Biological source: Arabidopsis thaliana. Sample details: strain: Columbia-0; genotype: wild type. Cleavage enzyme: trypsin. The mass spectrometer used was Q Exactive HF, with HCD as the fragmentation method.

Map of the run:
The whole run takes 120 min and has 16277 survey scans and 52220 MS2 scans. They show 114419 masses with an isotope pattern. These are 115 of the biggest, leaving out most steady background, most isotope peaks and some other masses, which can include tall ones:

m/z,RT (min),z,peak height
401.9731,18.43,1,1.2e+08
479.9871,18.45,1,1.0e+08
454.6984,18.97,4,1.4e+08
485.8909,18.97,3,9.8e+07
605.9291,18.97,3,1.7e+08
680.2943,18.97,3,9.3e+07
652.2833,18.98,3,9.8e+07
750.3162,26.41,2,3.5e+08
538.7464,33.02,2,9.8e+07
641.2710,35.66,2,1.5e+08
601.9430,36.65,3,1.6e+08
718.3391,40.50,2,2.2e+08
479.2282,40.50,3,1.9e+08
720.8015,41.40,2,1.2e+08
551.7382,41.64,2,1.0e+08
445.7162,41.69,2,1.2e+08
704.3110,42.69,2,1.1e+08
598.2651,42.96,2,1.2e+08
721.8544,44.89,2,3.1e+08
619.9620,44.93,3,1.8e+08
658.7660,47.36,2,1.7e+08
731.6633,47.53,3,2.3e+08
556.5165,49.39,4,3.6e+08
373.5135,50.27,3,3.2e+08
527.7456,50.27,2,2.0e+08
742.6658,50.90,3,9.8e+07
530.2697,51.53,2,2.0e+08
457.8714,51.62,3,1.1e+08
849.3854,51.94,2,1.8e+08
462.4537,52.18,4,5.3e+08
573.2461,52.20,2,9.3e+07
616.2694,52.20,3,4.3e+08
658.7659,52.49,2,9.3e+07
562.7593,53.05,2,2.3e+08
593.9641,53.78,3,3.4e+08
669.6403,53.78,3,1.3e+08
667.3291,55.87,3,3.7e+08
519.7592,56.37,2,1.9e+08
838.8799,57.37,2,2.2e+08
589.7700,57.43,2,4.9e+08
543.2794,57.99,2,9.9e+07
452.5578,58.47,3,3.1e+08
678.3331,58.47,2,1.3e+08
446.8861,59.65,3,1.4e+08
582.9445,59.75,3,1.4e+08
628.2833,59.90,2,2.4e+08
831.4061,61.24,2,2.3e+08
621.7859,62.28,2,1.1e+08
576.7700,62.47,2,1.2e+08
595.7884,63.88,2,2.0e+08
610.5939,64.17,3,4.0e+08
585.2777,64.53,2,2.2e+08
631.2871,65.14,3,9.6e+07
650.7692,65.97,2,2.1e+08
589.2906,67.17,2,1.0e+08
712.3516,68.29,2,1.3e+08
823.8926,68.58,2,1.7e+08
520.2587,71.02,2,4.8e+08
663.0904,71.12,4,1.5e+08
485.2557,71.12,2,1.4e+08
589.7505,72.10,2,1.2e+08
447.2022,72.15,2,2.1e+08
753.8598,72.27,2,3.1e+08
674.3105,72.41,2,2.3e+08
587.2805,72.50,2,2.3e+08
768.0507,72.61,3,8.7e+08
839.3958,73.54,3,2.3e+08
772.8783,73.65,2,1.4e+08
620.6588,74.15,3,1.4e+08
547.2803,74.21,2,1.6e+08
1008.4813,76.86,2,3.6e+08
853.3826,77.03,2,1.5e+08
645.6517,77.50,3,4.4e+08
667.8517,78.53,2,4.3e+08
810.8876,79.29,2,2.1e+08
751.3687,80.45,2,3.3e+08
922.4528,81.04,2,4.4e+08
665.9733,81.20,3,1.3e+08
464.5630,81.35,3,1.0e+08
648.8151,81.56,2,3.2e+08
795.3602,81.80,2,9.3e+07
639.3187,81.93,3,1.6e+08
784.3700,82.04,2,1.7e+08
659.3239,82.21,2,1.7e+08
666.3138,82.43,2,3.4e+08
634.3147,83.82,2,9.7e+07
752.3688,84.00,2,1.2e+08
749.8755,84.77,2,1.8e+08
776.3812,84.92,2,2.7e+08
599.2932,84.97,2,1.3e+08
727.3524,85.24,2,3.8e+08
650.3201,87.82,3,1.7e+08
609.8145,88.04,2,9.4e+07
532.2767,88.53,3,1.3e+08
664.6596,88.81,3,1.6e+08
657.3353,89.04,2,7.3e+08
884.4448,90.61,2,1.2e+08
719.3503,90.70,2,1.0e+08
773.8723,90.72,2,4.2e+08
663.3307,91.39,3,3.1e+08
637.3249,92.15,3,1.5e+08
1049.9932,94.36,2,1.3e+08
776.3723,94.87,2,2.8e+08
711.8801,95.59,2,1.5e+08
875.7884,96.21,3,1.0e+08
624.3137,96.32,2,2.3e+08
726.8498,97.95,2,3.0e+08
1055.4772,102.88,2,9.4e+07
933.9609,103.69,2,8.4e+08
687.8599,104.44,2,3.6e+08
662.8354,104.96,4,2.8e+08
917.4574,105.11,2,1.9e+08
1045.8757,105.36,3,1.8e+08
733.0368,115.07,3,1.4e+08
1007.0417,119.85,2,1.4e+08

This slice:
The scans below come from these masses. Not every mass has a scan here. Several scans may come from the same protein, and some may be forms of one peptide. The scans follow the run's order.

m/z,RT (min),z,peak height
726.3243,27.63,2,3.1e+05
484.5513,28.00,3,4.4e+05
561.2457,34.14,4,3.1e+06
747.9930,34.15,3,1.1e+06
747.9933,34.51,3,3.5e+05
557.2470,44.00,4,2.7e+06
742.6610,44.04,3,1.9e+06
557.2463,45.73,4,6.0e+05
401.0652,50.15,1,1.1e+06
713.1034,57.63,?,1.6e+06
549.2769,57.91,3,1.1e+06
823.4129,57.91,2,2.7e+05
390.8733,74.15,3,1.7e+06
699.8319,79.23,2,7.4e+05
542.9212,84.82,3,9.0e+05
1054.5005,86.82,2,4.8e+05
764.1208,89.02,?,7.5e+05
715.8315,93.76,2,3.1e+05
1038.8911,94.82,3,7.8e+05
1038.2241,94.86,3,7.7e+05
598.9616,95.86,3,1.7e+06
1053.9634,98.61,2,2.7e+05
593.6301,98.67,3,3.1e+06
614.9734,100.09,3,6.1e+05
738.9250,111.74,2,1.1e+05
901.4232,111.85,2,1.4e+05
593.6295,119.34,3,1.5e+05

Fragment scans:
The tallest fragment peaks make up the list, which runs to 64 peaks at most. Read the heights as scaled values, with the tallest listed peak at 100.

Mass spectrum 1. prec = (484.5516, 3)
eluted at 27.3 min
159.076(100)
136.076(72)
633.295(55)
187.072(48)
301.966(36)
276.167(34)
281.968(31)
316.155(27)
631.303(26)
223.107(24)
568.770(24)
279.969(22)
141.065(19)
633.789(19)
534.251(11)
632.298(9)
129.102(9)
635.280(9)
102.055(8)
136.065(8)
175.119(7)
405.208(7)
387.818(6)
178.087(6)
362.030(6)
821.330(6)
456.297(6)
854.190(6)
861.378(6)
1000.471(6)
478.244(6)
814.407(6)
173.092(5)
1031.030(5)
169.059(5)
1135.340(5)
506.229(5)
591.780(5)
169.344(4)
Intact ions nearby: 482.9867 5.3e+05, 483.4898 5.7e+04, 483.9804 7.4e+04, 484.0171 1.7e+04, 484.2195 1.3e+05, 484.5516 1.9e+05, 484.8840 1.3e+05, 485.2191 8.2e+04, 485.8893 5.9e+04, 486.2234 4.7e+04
Putative peptide: DAEYRGEPEETR - almost certain, 99%
From: U1 small nuclear ribonucleoprotein 70 kDa (RNU1, Q42404)
Peaks accounted for:
102.055,imm E
136.076,imm Y
159.076,a2
169.059,b2-H2O
175.119,y1
187.072,b2
276.167,y2
316.155,y5++
405.208,y3
534.251,y4
568.770,y9++
631.303,y5
633.295,y10++
635.280,b5
821.330,b7

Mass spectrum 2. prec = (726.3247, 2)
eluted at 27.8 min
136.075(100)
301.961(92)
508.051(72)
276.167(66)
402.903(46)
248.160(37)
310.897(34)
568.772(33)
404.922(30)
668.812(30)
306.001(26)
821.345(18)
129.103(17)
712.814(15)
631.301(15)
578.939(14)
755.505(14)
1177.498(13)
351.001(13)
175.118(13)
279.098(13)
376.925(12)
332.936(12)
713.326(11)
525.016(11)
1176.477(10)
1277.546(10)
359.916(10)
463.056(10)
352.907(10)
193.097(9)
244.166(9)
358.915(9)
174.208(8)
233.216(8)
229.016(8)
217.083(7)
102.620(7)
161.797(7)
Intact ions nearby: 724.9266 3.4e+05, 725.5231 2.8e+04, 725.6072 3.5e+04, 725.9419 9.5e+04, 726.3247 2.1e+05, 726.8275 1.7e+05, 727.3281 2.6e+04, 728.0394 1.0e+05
Same neutral mass as scan 1, at another charge and at about the same time. Recurring here: that scan's b7, y1, y2, y5 and y9++.
Putative peptide: DAEYRGEPEETR - highly likely, 90%
From: U1 small nuclear ribonucleoprotein 70 kDa (RNU1, Q42404)
Peaks accounted for:
136.075,imm Y
175.118,y1
276.167,y2
568.772,y9++
631.301,y5
668.812,y11++
821.345,b7
1176.477,b10
1277.546,b11

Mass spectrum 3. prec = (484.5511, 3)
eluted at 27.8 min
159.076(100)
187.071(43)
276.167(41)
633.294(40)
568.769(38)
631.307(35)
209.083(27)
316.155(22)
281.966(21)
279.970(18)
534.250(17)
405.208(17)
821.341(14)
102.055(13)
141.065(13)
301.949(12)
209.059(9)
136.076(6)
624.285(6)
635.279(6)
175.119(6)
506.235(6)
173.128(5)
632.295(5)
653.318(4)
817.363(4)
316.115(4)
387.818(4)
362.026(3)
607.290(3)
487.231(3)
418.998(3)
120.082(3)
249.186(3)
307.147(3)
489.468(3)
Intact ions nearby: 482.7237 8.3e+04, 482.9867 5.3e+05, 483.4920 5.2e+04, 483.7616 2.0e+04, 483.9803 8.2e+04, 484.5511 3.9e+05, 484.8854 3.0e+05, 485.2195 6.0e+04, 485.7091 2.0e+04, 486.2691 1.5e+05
The same precursor as scan 1. Shared peaks include that scan's y1, y2, y3, y4, y5, y5++, y9++ and y10++.
Putative peptide: DAEYRGEPEETR - almost certain, 99%
From: U1 small nuclear ribonucleoprotein 70 kDa (RNU1, Q42404)
Peaks accounted for:
102.055,imm E
136.076,imm Y
159.076,a2
175.119,y1
187.071,b2
276.167,y2
307.147,y5-H2O++
316.115,b3
316.155,y5++
405.208,y3
487.231,y8++
506.235,internal EYRG
534.250,y4
568.769,y9++
624.285,y10-H2O++
631.307,y5
633.294,y10++
635.279,b5
817.363,y7
821.341,b7

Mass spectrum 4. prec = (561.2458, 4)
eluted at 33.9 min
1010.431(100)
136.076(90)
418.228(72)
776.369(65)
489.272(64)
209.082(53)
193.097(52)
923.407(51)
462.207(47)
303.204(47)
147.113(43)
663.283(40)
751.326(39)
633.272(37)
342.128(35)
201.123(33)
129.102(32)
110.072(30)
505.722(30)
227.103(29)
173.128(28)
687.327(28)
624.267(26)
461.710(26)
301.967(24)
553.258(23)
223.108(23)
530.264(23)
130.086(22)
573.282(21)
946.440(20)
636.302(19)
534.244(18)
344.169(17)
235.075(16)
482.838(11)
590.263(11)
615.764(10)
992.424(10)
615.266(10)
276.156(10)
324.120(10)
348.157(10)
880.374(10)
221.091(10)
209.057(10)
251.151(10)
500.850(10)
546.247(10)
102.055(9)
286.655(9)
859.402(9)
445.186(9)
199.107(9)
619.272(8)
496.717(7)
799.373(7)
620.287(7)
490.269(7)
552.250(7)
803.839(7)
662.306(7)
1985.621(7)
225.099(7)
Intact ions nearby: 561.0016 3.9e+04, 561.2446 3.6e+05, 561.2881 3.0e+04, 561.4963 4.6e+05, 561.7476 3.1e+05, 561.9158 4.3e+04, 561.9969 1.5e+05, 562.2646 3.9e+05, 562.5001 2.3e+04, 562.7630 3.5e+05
Putative peptide: GYSHKPEEYSSPEDM(+15.99)AN(+0.98)GVK - almost certain, 99%
From: Ureidoglycolate hydrolase (UAH, Q8VXY9)
Peaks accounted for:
102.055,imm E
110.072,imm H
129.102,y1-H2O
130.086,y1-NH3
136.076,imm Y
147.113,y1
193.097,a2
221.091,b2
303.204,y3
324.120,internal PED-H2O
342.128,internal PED
418.228,y4
445.186,b4
489.272,y5
546.247,b9++
573.282,b5
619.272,y6-NH3
624.267,b11-H2O++
633.272,b11++
636.302,y6
687.327,y7-CH4SO
751.326,y7
799.373,b7
803.839,b14++
880.374,y8

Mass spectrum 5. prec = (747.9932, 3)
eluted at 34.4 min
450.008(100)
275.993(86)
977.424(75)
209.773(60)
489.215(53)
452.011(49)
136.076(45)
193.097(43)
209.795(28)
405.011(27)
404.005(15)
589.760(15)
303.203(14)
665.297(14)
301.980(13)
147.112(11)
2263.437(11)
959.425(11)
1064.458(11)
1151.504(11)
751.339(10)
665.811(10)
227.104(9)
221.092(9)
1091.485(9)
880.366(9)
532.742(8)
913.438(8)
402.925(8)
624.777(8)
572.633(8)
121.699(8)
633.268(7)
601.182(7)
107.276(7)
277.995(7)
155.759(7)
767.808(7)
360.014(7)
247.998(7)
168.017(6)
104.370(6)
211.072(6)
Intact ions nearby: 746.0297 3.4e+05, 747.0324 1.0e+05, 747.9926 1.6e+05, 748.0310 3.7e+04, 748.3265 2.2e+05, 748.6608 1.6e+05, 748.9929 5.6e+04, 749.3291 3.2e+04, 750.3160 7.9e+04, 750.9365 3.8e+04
The same neutral mass as scan 4, at another charge and at about the same time. Shared peaks include that scan's b2, b11++, y1, y3, y7 and y8.
Putative peptide: GYSHKPEEYSSPEDM(+15.99)AN(+0.98)GVK - highly likely, 85%; else none of these - less likely, 15%
From: Ureidoglycolate hydrolase (UAH, Q8VXY9)
Peaks accounted for:
136.076,imm Y
147.112,y1
193.097,a2
221.092,b2
303.203,y3
489.215,y9++
532.742,y10++
589.760,b10++
633.268,b11++
751.339,y7
880.366,y8
959.425,y9-H2O
977.424,y9
1064.458,y10
1091.485,b9
1151.504,y11

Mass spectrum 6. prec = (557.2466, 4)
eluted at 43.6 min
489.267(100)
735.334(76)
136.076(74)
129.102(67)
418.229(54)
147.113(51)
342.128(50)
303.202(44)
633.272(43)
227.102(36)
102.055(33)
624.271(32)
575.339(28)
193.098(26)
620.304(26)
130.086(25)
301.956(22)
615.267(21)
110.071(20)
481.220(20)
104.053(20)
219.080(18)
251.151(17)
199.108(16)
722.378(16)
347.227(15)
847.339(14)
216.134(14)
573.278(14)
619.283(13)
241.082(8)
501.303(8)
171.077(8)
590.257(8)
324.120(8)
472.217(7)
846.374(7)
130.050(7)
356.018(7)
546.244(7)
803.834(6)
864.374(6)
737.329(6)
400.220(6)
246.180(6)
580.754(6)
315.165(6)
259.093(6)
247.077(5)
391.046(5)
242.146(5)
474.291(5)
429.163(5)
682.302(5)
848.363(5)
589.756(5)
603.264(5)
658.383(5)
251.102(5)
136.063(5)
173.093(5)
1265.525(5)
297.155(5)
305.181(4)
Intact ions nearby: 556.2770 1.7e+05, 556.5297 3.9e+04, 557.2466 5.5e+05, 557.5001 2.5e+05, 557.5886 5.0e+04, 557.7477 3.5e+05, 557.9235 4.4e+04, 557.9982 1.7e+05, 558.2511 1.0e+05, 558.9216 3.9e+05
Against scan 4, the neutral mass is about 16.00 Da lighter. Recurring here: scan 4's b5, b9++, b11++, b14++, y1, y3, y4 and y5. Shifted by that mass: scan 4's y6 to 620.304, y7 to 735.334, y8 to 864.374.
Putative peptide: GYSHKPEEYSSPEDMAN(+0.98)GVK - almost certain, 99%
From: Ureidoglycolate hydrolase (UAH, Q8VXY9)
Peaks accounted for:
102.055,imm E
104.053,imm M
110.071,imm H
129.102,y1-H2O
130.086,y1-NH3
136.076,imm Y
147.113,y1
193.098,a2
199.108,internal PE-CO
227.102,internal PE
241.082,internal EE-H2O
246.180,y2
251.102,internal YS
259.093,internal EE
303.202,y3
324.120,internal PED-H2O
342.128,internal PED
400.220,y4-H2O
418.229,y4
429.163,internal SPED
472.217,y9-H2O++
481.220,y9++
489.267,y5
546.244,b9++
573.278,b5
580.754,b10-H2O++
589.756,b10++
620.304,y6
624.271,b11-H2O++
633.272,b11++
735.334,y7
803.834,b14++
846.374,y8-H2O
847.339,y8-NH3
864.374,y8
1265.525,b11

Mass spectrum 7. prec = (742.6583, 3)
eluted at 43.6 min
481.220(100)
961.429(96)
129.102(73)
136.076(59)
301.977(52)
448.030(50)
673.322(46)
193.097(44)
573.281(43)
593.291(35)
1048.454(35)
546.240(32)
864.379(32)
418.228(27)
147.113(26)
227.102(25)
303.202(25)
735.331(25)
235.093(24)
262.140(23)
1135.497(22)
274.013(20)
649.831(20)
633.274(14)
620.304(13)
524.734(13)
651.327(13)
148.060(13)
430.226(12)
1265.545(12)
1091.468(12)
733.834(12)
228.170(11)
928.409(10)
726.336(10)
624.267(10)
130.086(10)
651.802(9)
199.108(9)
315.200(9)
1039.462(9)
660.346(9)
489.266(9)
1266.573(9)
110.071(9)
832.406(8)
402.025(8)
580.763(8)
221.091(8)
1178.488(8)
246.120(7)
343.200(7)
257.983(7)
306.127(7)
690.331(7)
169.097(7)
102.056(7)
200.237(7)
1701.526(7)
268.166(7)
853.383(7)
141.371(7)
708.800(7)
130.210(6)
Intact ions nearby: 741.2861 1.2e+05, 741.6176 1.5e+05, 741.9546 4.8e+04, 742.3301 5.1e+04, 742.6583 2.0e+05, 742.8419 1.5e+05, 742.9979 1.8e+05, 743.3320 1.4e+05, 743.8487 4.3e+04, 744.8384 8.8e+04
The same neutral mass as scan 6, in a different charge state and at about the same time. Shared peaks include that scan's y1, y3, y4, y5, y6, y7, y8 and y9++.
Putative peptide: GYSHKPEEYSSPEDMAN(+0.98)GVK - almost certain, 99%
From: Ureidoglycolate hydrolase (UAH, Q8VXY9)
Peaks accounted for:
102.056,imm E
110.071,imm H
129.102,y1-H2O
130.086,y1-NH3
136.076,imm Y
147.113,y1
193.097,a2
199.108,internal PE-CO
221.091,b2
227.102,internal PE
228.170,y2-H2O
303.202,y3
418.228,y4
481.220,y9++
489.266,y5
524.734,y10++
546.240,b9++
573.281,b5
580.763,b10-H2O++
620.304,y6
624.267,b11-H2O++
633.274,b11++
735.331,y7
864.379,y8
928.409,b8
961.429,y9
1048.454,y10
1091.468,b9
1135.497,y11
1265.545,b11

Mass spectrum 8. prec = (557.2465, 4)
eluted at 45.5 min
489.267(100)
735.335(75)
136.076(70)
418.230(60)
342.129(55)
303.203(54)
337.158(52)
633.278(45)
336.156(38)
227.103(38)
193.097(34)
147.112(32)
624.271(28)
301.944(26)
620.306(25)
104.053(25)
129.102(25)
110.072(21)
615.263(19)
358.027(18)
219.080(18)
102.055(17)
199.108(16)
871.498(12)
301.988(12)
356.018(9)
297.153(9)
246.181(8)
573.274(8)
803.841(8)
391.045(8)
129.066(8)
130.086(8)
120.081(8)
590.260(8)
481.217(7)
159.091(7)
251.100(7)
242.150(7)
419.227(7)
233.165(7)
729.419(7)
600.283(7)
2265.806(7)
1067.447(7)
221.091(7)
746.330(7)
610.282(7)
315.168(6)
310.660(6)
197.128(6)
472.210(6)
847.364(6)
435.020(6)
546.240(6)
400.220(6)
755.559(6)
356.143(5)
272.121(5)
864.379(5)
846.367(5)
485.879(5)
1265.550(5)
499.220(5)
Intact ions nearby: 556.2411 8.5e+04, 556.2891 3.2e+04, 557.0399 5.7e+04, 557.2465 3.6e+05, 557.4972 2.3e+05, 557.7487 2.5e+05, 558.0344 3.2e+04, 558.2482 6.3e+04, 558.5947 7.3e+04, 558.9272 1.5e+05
Same precursor as scan 6, but 2 min later. The peaks in common include scan 6's y2, y3, y4, y5, y6, y7, y8 and y9++.
Putative peptide: GYSHKPEEYSSPEDMAN(+0.98)GVK - almost certain, 99%
From: Ureidoglycolate hydrolase (UAH, Q8VXY9)
Peaks accounted for:
102.055,imm E
104.053,imm M
110.072,imm H
129.102,y1-H2O
130.086,y1-NH3
136.076,imm Y
147.112,y1
193.097,a2
199.108,internal PE-CO
221.091,b2
227.103,internal PE
246.181,y2
251.100,internal YS
303.203,y3
310.660,y6++
342.129,internal PED
356.143,internal PEE
400.220,y4-H2O
418.230,y4
472.210,y9-H2O++
481.217,y9++
489.267,y5
546.240,b9++
573.274,b5
620.306,y6
624.271,b11-H2O++
633.278,b11++
735.335,y7
746.330,b13++
803.841,b14++
846.367,y8-H2O
847.364,y8-NH3
864.379,y8
1265.550,b11

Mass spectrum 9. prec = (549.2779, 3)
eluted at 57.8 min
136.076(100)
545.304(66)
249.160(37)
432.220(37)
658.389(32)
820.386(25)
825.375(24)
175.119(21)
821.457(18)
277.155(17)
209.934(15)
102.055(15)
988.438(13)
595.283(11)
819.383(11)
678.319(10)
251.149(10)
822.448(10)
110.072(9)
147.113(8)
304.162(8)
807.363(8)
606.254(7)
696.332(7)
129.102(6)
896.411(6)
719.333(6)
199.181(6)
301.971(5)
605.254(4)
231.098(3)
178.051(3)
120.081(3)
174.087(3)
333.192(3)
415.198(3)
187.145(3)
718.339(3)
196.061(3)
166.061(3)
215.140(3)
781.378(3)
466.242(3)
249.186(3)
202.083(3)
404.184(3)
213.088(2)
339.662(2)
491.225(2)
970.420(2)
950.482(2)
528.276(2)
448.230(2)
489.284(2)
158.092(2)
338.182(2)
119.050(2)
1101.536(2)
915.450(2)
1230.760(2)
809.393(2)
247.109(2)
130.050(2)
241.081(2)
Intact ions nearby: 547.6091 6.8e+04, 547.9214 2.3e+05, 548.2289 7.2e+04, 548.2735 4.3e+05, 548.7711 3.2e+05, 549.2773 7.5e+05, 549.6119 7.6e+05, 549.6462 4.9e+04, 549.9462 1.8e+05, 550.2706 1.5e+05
Putative peptide: IHSQETEYLLQER - almost certain, 99%
From: Nucleoporin (At4g31570, F4JSP7)
Peaks accounted for:
102.055,imm E
110.072,imm H
136.076,imm Y
158.092,y1-NH3
175.119,y1
213.088,internal ET-H2O
231.098,internal ET
249.160,internal YL-CO
251.149,b2
277.155,internal YL
304.162,y2
338.182,b3
339.662,b6-H2O++
404.184,b7-H2O++
415.198,y3-NH3
432.220,y3
448.230,b4-H2O
466.242,b4
528.276,y4-NH3
545.304,y4
595.283,b5
658.389,y5
678.319,b6-H2O
696.332,b6
807.363,b7-H2O
821.457,y6
825.375,b7
970.420,b8-H2O
988.438,b8

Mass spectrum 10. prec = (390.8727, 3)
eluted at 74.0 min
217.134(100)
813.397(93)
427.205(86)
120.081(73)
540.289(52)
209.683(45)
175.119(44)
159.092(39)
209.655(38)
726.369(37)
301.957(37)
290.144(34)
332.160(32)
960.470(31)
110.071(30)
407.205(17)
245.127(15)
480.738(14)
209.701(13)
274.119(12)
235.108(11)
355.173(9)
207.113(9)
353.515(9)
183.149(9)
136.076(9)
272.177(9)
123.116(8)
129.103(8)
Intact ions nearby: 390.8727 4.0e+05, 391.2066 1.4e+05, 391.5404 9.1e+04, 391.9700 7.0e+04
Putative peptide: IPFSWIHDR - almost certain, 99%
From: Stearoyl-[acyl-carrier-protein] 9-desaturase 7, chloroplastic (FAB2, O22832)
Peaks accounted for:
110.071,imm H
120.081,imm F
159.092,imm W
175.119,y1
183.149,a2
207.113,internal FS-CO
217.134,internal PF-CO
235.108,internal FS
245.127,internal PF
274.119,internal SW
290.144,y2
332.160,internal PFS
355.173,y5-NH3++
407.205,y6++
427.205,y3
480.738,y7++
540.289,y4
726.369,y5
813.397,y6
960.470,y7

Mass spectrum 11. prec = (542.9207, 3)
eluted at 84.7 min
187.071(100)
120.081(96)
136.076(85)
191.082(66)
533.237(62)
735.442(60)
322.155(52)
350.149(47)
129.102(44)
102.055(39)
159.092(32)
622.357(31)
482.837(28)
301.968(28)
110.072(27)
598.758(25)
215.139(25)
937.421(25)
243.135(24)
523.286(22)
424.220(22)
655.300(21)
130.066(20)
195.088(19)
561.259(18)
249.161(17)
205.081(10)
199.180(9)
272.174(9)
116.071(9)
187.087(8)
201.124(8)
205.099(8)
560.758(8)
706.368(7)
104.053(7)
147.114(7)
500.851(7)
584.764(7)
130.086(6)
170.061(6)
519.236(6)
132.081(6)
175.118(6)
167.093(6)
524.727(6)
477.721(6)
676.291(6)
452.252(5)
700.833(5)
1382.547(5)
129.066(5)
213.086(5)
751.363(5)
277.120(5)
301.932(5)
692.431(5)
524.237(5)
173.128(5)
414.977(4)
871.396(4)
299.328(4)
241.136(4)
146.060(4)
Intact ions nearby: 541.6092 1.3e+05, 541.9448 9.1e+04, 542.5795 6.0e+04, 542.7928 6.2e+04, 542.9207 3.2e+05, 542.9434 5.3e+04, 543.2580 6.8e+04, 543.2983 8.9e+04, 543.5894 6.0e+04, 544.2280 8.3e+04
Putative peptide: GHGTWHFNQMLLEG - almost certain, 99%
From: Ferritin-4, chloroplastic (FER4, Q9S756)
Peaks accounted for:
102.055,imm E
104.053,imm M
110.072,imm H
120.081,imm F
159.092,imm W
167.093,a2
187.071,y2-H2O
195.088,b2
205.081,y2
524.727,b9-NH3++
533.237,b9++
598.758,b10++
655.300,b11++
676.291,b6

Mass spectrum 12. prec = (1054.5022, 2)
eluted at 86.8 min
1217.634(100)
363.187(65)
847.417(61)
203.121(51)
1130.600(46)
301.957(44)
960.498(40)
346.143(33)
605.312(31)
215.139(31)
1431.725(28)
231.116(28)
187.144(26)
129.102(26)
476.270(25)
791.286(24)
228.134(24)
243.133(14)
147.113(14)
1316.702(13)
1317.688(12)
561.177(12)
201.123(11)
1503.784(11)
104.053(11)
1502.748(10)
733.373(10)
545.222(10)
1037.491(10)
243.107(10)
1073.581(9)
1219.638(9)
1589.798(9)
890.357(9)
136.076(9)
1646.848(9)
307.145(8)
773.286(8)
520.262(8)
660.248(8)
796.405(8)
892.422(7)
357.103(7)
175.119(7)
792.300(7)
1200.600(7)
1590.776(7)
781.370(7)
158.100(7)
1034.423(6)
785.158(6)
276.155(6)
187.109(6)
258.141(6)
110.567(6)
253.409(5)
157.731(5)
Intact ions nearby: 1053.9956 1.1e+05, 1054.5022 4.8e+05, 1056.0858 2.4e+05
Putative peptide: MVDN(+0.98)GSADVSGLINQEISEK with an M+1 precursor - highly likely, 90%
From: Nucleoporin (At4g31570, F4JSP7)
Peaks accounted for:
104.053,imm M
129.102,y1-H2O
147.113,y1
187.109,internal VS
201.123,internal IS
203.121,a2
215.139,internal EI-CO
228.134,internal IN
231.116,b2
243.107,internal NQ
243.133,internal EI
258.141,y2-H2O
276.155,y2
346.143,b3
363.187,y3
476.270,y4
605.312,y5
733.373,y6
791.286,b8
847.417,y7
890.357,b9
960.498,y8
1073.581,y9
1130.600,y10
1200.600,y11-NH3
1217.634,y11
1316.702,y12
1431.725,y13
1589.798,y15

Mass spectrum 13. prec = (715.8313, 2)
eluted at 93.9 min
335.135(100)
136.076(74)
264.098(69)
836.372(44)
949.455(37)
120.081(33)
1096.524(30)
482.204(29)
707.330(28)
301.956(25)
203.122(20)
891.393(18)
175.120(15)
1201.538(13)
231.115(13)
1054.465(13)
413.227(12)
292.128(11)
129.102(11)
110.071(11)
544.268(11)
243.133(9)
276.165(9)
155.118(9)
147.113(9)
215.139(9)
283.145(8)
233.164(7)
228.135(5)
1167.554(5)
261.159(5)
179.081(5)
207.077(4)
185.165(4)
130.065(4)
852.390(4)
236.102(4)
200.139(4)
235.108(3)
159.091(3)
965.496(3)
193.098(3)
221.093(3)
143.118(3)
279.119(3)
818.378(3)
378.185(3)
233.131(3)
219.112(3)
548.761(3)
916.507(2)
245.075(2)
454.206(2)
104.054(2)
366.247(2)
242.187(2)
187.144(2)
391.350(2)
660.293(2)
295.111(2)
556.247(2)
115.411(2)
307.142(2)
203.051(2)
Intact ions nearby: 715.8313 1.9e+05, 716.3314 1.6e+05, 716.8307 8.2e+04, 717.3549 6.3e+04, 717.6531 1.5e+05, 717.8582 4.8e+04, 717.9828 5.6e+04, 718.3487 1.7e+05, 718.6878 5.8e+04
Putative peptide: (+43.01)-GYAFIEYMHTR - highly likely, 85%; else none of these - less likely, 15%
From: U1 small nuclear ribonucleoprotein 70 kDa (RNU1, Q42404)
Peaks accounted for:
104.054,imm M
110.071,imm H
120.081,imm F
136.076,imm Y
175.120,y1
215.139,internal IE-CO
219.112,internal AF
233.164,internal FI-CO
235.108,internal YA
236.102,a2
243.133,internal IE
261.159,internal FI
264.098,b2
276.165,y2
295.111,internal YM
307.142,a3
335.135,b3
413.227,y3
454.206,a4
482.204,b4
544.268,y4
548.761,y8++
707.330,y5
836.372,y6
949.455,y7
1096.524,y8
1167.554,y9

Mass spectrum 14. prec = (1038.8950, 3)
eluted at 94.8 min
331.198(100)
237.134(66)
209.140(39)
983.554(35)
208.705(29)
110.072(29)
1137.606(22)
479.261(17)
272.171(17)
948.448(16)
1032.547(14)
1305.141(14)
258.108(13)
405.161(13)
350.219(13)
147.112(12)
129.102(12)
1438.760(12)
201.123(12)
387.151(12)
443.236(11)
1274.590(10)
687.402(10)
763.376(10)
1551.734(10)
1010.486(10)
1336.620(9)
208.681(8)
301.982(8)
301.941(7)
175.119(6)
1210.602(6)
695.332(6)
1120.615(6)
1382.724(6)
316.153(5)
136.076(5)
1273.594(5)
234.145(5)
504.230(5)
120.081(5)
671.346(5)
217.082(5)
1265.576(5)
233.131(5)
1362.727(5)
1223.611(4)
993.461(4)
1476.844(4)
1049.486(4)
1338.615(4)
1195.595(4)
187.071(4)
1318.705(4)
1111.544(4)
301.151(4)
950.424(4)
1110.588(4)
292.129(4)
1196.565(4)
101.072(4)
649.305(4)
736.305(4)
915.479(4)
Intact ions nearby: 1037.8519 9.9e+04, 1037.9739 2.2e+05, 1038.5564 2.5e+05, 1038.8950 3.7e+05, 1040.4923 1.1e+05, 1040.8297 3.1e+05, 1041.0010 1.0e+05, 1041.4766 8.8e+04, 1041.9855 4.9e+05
Putative peptide: HVLESESIDTVGTVGILELHPGAINSIPSK with an M+2 precursor - highly likely, 90%
From: Ureidoglycolate hydrolase (UAH, Q8VXY9)
Peaks accounted for:
110.072,imm H
129.102,y1-H2O
147.112,y1
201.123,internal SI
209.140,a2
217.082,internal ES
234.145,y2
237.134,b2
316.153,internal SID
331.198,y3
350.219,b3
479.261,b4
695.332,b6
983.554,y10
1010.486,b9
1032.547,precursor-NH3+++
1111.544,b10
1120.615,y11
1210.602,b11
1362.727,y13
1382.724,b27-H2O++
1438.760,y28++

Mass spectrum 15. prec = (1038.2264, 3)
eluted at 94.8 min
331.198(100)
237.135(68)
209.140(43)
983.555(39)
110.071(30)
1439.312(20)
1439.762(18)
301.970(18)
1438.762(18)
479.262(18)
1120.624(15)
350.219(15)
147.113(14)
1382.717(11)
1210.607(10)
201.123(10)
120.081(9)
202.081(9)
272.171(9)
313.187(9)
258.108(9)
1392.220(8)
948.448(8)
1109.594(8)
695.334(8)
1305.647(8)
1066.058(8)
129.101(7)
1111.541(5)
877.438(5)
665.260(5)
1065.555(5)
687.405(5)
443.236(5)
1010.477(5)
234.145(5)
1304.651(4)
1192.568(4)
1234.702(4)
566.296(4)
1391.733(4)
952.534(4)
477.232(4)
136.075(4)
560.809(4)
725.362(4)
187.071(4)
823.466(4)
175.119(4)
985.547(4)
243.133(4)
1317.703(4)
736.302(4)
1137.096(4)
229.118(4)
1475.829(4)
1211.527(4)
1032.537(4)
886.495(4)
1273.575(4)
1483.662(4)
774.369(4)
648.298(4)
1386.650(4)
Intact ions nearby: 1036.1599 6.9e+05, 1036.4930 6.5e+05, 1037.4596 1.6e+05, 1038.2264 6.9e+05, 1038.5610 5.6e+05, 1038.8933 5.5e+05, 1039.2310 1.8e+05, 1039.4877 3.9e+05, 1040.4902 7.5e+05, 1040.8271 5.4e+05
Putative peptide: HVLESESIDTVGTVGILELHPGAINSIPSK - almost certain, 99%
From: Ureidoglycolate hydrolase (UAH, Q8VXY9)
Peaks accounted for:
110.071,imm H
129.101,y1-H2O
147.113,y1
201.123,internal SI
202.081,internal NS
209.140,a2
229.118,internal ID
234.145,y2
237.135,b2
243.133,internal LE
313.187,y3-H2O
331.198,y3
350.219,b3
479.262,b4
560.809,y11++
566.296,b5
695.334,b6
725.362,b14-H2O++
823.466,y16++
877.438,b8-H2O
886.495,y9
983.555,y10
1010.477,b9
1032.537,precursor-NH3+++
1065.555,b20++
1066.058,b20++ M+1
1109.594,y22++
1111.541,b10
1120.624,y11
1192.568,b11-H2O
1210.607,b11
1317.703,y26++
1382.717,b27-H2O++
1391.733,b27++
1438.762,y28++
1475.829,y14

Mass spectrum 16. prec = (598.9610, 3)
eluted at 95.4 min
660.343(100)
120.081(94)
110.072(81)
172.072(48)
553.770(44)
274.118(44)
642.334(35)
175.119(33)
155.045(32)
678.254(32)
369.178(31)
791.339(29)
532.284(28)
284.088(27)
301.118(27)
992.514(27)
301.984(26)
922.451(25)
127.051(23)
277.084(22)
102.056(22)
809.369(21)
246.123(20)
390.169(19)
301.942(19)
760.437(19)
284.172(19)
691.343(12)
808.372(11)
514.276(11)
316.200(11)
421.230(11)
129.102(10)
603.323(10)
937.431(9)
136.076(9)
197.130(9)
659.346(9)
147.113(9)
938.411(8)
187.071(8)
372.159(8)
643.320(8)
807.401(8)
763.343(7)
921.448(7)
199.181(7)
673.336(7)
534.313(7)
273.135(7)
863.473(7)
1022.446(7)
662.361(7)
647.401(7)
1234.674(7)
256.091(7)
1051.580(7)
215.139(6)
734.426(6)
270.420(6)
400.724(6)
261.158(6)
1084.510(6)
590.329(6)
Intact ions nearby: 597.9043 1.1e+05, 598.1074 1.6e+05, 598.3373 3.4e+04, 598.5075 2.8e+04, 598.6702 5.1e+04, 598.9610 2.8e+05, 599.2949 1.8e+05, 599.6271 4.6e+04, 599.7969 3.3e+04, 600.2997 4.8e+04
Putative peptide: GNELM(+15.99)EIEESLLHHK - almost certain, 99%
From: Nucleoporin (At4g31570, F4JSP7)
Peaks accounted for:
102.056,imm E
110.072,imm H
129.102,y1-H2O
147.113,y1
155.045,b2-NH3
172.072,b2
284.088,b3-NH3
284.172,y2
301.118,b3
372.159,internal ELM(+15.99)-H2O
390.169,internal ELM(+15.99)
421.230,y3
534.313,y4
647.401,y5
659.346,y11-CH4SO++
691.343,y11++
734.426,y6
863.473,y7
992.514,y8

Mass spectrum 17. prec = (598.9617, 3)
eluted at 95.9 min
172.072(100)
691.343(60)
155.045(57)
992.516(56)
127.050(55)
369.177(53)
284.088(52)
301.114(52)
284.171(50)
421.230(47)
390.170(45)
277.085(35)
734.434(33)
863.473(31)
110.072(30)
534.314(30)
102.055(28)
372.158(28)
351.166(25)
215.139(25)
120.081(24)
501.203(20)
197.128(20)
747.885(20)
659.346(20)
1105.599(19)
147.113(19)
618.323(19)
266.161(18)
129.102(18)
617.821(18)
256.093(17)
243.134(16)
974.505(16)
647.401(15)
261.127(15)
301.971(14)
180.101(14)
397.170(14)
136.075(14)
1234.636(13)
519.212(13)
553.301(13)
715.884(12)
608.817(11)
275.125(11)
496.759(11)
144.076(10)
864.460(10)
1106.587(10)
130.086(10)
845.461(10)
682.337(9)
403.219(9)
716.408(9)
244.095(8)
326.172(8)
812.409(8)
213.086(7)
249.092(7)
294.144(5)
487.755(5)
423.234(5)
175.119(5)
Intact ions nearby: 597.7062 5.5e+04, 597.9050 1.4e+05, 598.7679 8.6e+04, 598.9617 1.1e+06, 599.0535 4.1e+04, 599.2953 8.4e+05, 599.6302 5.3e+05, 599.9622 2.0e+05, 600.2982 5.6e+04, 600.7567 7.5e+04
The same precursor as scan 16. The peaks in common include that scan's y2, y3, y4, y5, y6, y7, y8 and y11++.
Putative peptide: GNELM(+15.99)EIEESLLHHK - almost certain, 99%
From: Nucleoporin (At4g31570, F4JSP7)
Peaks accounted for:
102.055,imm E
110.072,imm H
129.102,y1-H2O
130.086,y1-NH3
144.076,a2
147.113,y1
155.045,b2-NH3
172.072,b2
215.139,internal EL-CO
243.134,internal EL
244.095,internal NE
249.092,internal M(+15.99)E-CO
261.127,internal LM(+15.99)
266.161,y2-H2O
275.125,internal HH
277.085,internal M(+15.99)E
284.088,b3-NH3
284.171,y2
301.114,b3
372.158,internal ELM(+15.99)-H2O
390.170,internal ELM(+15.99)
397.170,b4-NH3
403.219,y3-H2O
421.230,y3
423.234,y7-H2O++
487.755,y8-H2O++
496.759,y8++
519.212,internal ELM(+15.99)E
534.314,y4
553.301,y9++
608.817,y10-H2O++
617.821,y10++
618.323,y10++ M+1
647.401,y5
659.346,y11-CH4SO++
682.337,y11-H2O++
691.343,y11++
715.884,y12-CH4SO++
734.434,y6
747.885,y12++
812.409,y13++
845.461,y7-H2O
863.473,y7
974.505,y8-H2O
992.516,y8
1105.599,y9
1234.636,y10

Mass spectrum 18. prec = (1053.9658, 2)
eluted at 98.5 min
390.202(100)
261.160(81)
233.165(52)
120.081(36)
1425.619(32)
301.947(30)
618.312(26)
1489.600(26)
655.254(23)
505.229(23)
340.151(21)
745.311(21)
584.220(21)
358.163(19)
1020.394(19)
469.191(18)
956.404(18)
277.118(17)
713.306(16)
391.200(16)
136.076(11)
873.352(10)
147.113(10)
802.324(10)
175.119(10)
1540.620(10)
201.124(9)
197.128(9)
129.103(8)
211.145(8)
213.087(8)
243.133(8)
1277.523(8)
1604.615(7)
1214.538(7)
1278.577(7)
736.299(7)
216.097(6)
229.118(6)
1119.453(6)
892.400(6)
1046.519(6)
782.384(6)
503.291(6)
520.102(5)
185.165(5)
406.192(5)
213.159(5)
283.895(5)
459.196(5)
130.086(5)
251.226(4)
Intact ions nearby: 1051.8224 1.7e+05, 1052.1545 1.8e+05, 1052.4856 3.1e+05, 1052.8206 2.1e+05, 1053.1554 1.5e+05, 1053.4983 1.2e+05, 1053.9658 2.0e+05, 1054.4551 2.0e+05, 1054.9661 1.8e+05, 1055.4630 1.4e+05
Putative peptide: LFEIDPDGTVM(+15.99)AFADMM(+31.99)R - about even, 50%; else LFEIDPDGTVM(+15.99)AFADM(+31.99)MR - about even, 40%
From: Stearoyl-[acyl-carrier-protein] 9-desaturase 7, chloroplastic (FAB2, O22832)
Fragments explained for the first candidate:
120.081,imm F
175.119,y1
201.124,internal TV
213.087,internal DP
229.118,internal ID
233.165,a2
243.133,internal EI
261.160,b2
277.118,internal FE
340.151,internal EID-H2O
358.163,internal EID
390.202,b3
469.191,y3
503.291,b4
505.229,internal FEID
584.220,y4
618.312,b5
655.254,y5
713.306,y13-CH4SO++
736.299,y13-H2O++
745.311,y13++
802.324,y6
873.352,y7
1020.394,y8
1119.453,y9
1277.523,y11
1425.619,y13-CH4SO
1489.600,y13
1604.615,y14

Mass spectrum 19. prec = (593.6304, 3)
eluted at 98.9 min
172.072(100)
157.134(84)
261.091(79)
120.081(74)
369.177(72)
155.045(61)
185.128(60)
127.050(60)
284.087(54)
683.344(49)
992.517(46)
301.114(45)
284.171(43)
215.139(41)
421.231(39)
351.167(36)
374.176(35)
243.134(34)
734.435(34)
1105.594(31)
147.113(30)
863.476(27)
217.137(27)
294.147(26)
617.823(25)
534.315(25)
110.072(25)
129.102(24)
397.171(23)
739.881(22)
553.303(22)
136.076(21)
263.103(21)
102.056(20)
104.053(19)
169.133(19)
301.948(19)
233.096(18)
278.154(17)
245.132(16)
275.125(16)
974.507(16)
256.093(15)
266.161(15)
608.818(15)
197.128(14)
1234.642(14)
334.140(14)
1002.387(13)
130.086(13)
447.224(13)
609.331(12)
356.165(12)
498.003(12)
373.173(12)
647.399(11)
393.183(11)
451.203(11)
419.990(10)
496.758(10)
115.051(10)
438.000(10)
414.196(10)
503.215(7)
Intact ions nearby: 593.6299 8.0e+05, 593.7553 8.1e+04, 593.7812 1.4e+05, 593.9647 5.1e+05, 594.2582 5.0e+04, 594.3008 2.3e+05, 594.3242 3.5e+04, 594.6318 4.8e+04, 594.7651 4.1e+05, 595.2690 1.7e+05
Relative to scan 16, the neutral mass is about 15.99 Da lighter. Shared peaks include that scan's y1, y2, y3, y4, y5, y6, y7 and y8. Shifted by that mass, divided by the ion's charge: that scan's y11++ to 683.344.
Putative peptide: GNELMEIEESLLHHK - almost certain, 99%
From: Nucleoporin (At4g31570, F4JSP7)
Peaks accounted for:
102.056,imm E
104.053,imm M
110.072,imm H
129.102,y1-H2O
130.086,y1-NH3
147.113,y1
155.045,b2-NH3
172.072,b2
215.139,internal EL-CO
217.137,internal LM-CO
233.096,internal ME-CO
243.134,internal EL
245.132,internal LM
261.091,internal ME
266.161,y2-H2O
275.125,internal HH
284.087,b3-NH3
284.171,y2
301.114,b3
356.165,internal ELM-H2O
374.176,internal ELM
397.171,b4-NH3
414.196,b4
421.231,y3
496.758,y8++
503.215,internal ELME
534.315,y4
553.303,y9++
608.818,y10-H2O++
617.823,y10++
647.399,y5
683.344,y11++
734.435,y6
739.881,y12++
863.476,y7
974.507,y8-H2O
992.517,y8
1105.594,y9
1234.642,y10

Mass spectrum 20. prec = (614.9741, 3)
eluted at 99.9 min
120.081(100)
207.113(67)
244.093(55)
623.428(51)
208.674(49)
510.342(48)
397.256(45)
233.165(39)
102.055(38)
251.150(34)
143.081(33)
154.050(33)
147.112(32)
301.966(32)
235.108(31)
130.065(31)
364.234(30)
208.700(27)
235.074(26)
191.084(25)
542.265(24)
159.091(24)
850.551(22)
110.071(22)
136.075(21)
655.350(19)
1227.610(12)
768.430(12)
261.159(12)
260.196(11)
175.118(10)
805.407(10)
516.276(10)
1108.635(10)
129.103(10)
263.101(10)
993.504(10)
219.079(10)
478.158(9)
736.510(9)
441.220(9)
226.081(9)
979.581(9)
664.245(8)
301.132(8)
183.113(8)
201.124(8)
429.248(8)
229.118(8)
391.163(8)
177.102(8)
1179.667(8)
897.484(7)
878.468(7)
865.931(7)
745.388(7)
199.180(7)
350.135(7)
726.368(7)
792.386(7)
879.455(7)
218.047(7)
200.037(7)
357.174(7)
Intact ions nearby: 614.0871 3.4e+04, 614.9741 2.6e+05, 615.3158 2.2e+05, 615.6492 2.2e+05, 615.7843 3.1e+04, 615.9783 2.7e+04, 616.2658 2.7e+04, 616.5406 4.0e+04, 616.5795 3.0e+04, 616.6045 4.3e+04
Putative peptide: SM(+15.99)ENWAEENLLIHLK - almost certain, 99%
From: Stearoyl-[acyl-carrier-protein] 9-desaturase 7, chloroplastic (FAB2, O22832)
Peaks accounted for:
102.055,imm E
110.071,imm H
129.103,y1-H2O
147.112,y1
159.091,imm W
235.074,b2
260.196,y2
357.174,internal ENL
364.234,internal LIH
397.256,y3
478.158,b4
510.342,y4
623.428,y5
664.245,b5
736.510,y6
850.551,y7
979.581,y8
1108.635,y9
1179.667,y10

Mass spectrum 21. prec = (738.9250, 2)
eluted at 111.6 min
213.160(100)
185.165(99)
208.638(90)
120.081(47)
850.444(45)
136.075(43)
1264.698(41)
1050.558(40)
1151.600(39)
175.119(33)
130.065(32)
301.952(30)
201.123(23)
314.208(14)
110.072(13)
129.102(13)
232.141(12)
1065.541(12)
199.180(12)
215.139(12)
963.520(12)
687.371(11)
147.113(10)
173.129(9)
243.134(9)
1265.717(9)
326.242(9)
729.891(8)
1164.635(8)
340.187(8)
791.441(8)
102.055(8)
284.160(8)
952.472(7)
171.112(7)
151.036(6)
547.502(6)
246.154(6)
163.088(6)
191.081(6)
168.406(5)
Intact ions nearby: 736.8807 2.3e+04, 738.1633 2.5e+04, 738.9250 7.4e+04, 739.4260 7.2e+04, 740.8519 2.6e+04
Putative peptide: VILTSLYNDLLGR - almost certain, 99%
From: Uncharacterized protein (AN1_LOCUS26187, A0A654GCG3)
Peaks accounted for:
136.075,imm Y
171.112,internal LG
173.129,internal SL-CO
175.119,y1
185.165,a2
201.123,internal SL
213.160,b2
215.139,internal LT
232.141,y2
326.242,b3
687.371,y6
850.444,y7
963.520,y8
1050.558,y9
1151.600,y10
1264.698,y11

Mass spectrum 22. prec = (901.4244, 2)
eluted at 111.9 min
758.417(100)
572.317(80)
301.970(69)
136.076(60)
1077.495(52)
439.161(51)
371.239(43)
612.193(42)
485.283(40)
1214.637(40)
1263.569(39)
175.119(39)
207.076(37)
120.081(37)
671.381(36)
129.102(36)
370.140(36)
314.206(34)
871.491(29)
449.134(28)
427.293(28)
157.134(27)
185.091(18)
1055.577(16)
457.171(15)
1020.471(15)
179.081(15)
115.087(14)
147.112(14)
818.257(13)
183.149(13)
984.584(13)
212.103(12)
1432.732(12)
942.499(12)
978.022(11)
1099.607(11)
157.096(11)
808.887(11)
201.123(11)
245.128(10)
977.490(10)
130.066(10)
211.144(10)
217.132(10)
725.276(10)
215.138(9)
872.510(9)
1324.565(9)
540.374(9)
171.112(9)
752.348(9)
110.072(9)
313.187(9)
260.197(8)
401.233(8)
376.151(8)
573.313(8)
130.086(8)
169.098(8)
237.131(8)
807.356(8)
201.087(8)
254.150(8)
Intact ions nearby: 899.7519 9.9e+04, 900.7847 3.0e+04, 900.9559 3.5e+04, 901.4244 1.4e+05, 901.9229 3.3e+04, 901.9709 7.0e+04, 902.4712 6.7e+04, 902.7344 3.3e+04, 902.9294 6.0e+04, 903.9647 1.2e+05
Putative peptide: (+43.01)-YYSMDDLLSVSNPVR - highly likely, 90%
From: Fasciclin-like arabinogalactan protein 9 (FLA9, Q9ZWA8)
Peaks accounted for:
136.076,imm Y
175.119,y1
179.081,a1
201.123,internal LS
207.076,b1
212.103,internal NP
314.206,internal LLS
370.140,b2
371.239,y3
439.161,b3-H2O
449.134,internal SMDD
457.171,b3
485.283,y4
572.317,y5
671.381,y6
758.417,y7
818.257,b6
871.491,y8
984.584,y9
1099.607,y10
1214.637,y11

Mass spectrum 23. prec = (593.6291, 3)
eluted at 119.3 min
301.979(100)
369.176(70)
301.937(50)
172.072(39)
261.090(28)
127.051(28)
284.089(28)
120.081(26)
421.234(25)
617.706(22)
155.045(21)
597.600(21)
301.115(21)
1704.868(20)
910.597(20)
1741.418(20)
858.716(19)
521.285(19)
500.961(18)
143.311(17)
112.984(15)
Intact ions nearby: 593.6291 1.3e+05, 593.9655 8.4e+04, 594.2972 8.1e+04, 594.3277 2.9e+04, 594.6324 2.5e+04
Same precursor as scan 19, but 20 min later. The peaks in common include that scan's b2, b3 and y3.
Putative peptide: GNELMEIEESLLHHK - about even, 60%; else none of these - about even, 40%
From: Nucleoporin (At4g31570, F4JSP7), if the peptide is right
Peaks accounted for:
155.045,b2-NH3
172.072,b2
284.089,b3-NH3
301.115,b3
421.234,y3

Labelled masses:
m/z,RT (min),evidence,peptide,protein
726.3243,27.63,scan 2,DAEYRGEPEETR,RNU1
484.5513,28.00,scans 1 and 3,DAEYRGEPEETR,RNU1
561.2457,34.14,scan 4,GYSHKPEEYSSPEDM(+15.99)AN(+0.98)GVK,UAH
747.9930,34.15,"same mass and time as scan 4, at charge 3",GYSHKPEEYSSPEDM(+15.99)AN(+0.98)GVK,UAH
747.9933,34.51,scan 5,GYSHKPEEYSSPEDM(+15.99)AN(+0.98)GVK,UAH
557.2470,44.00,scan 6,GYSHKPEEYSSPEDMAN(+0.98)GVK,UAH
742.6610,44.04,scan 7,GYSHKPEEYSSPEDMAN(+0.98)GVK,UAH
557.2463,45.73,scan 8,GYSHKPEEYSSPEDMAN(+0.98)GVK,UAH
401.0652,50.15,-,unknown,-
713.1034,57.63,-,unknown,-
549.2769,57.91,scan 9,IHSQETEYLLQER,Nucleoporin (F4JSP7)
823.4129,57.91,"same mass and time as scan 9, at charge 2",IHSQETEYLLQER,Nucleoporin (F4JSP7)
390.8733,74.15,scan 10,IPFSWIHDR,FAB2
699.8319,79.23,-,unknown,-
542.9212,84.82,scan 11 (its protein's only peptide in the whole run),GHGTWHFNQMLLEG,FER4 (rests on one peptide)
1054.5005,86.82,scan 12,MVDN(+0.98)GSADVSGLINQEISEK with an M+1 precursor,Nucleoporin (F4JSP7)
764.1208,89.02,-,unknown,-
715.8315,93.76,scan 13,(+43.01)-GYAFIEYMHTR,RNU1
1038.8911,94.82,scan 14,HVLESESIDTVGTVGILELHPGAINSIPSK with an M+2 precursor,UAH
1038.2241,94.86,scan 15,HVLESESIDTVGTVGILELHPGAINSIPSK,UAH
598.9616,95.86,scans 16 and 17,GNELM(+15.99)EIEESLLHHK,Nucleoporin (F4JSP7)
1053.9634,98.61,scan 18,LFEIDPDGTVM(+15.99)AFADMM(+31.99)R (site uncertain),FAB2
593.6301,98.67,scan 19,GNELMEIEESLLHHK,Nucleoporin (F4JSP7)
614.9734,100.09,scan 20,SM(+15.99)ENWAEENLLIHLK,FAB2
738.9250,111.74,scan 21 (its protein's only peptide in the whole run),VILTSLYNDLLGR,Uncharacterized protein (A0A654GCG3) (rests on one peptide)
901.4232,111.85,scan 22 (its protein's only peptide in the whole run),(+43.01)-YYSMDDLLSVSNPVR,FLA9 (rests on one peptide)
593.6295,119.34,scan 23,GNELMEIEESLLHHK (uncertain),"Nucleoporin (F4JSP7), if the peptide is right"

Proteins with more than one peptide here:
- Scans 1, 2, 3 and 13: 2 peptides of U1 small nuclear ribonucleoprotein 70 kDa (RNU1, Q42404). These scans cover residues 180-190 and 372-383 of its 427 residues.
- Scans 4, 5, 6, 7, 8, 14 and 15: 2 peptides of Ureidoglycolate hydrolase (UAH, Q8VXY9). These scans cover residues 316-345 and 445-464 of its 476 residues.
- Scans 9, 12, 16, 17 and 19: 3 peptides of Nucleoporin (At4g31570, F4JSP7). These scans cover residues 784-803, 1305-1319 and 1936-1948 of its 2730 residues. Scan 23 may belong here too.
- Scans 10, 18 and 20: 3 peptides of Stearoyl-[acyl-carrier-protein] 9-desaturase 7, chloroplastic (FAB2, O22832). These scans cover residues 80-94, 281-298 and 389-397 of its 401 residues.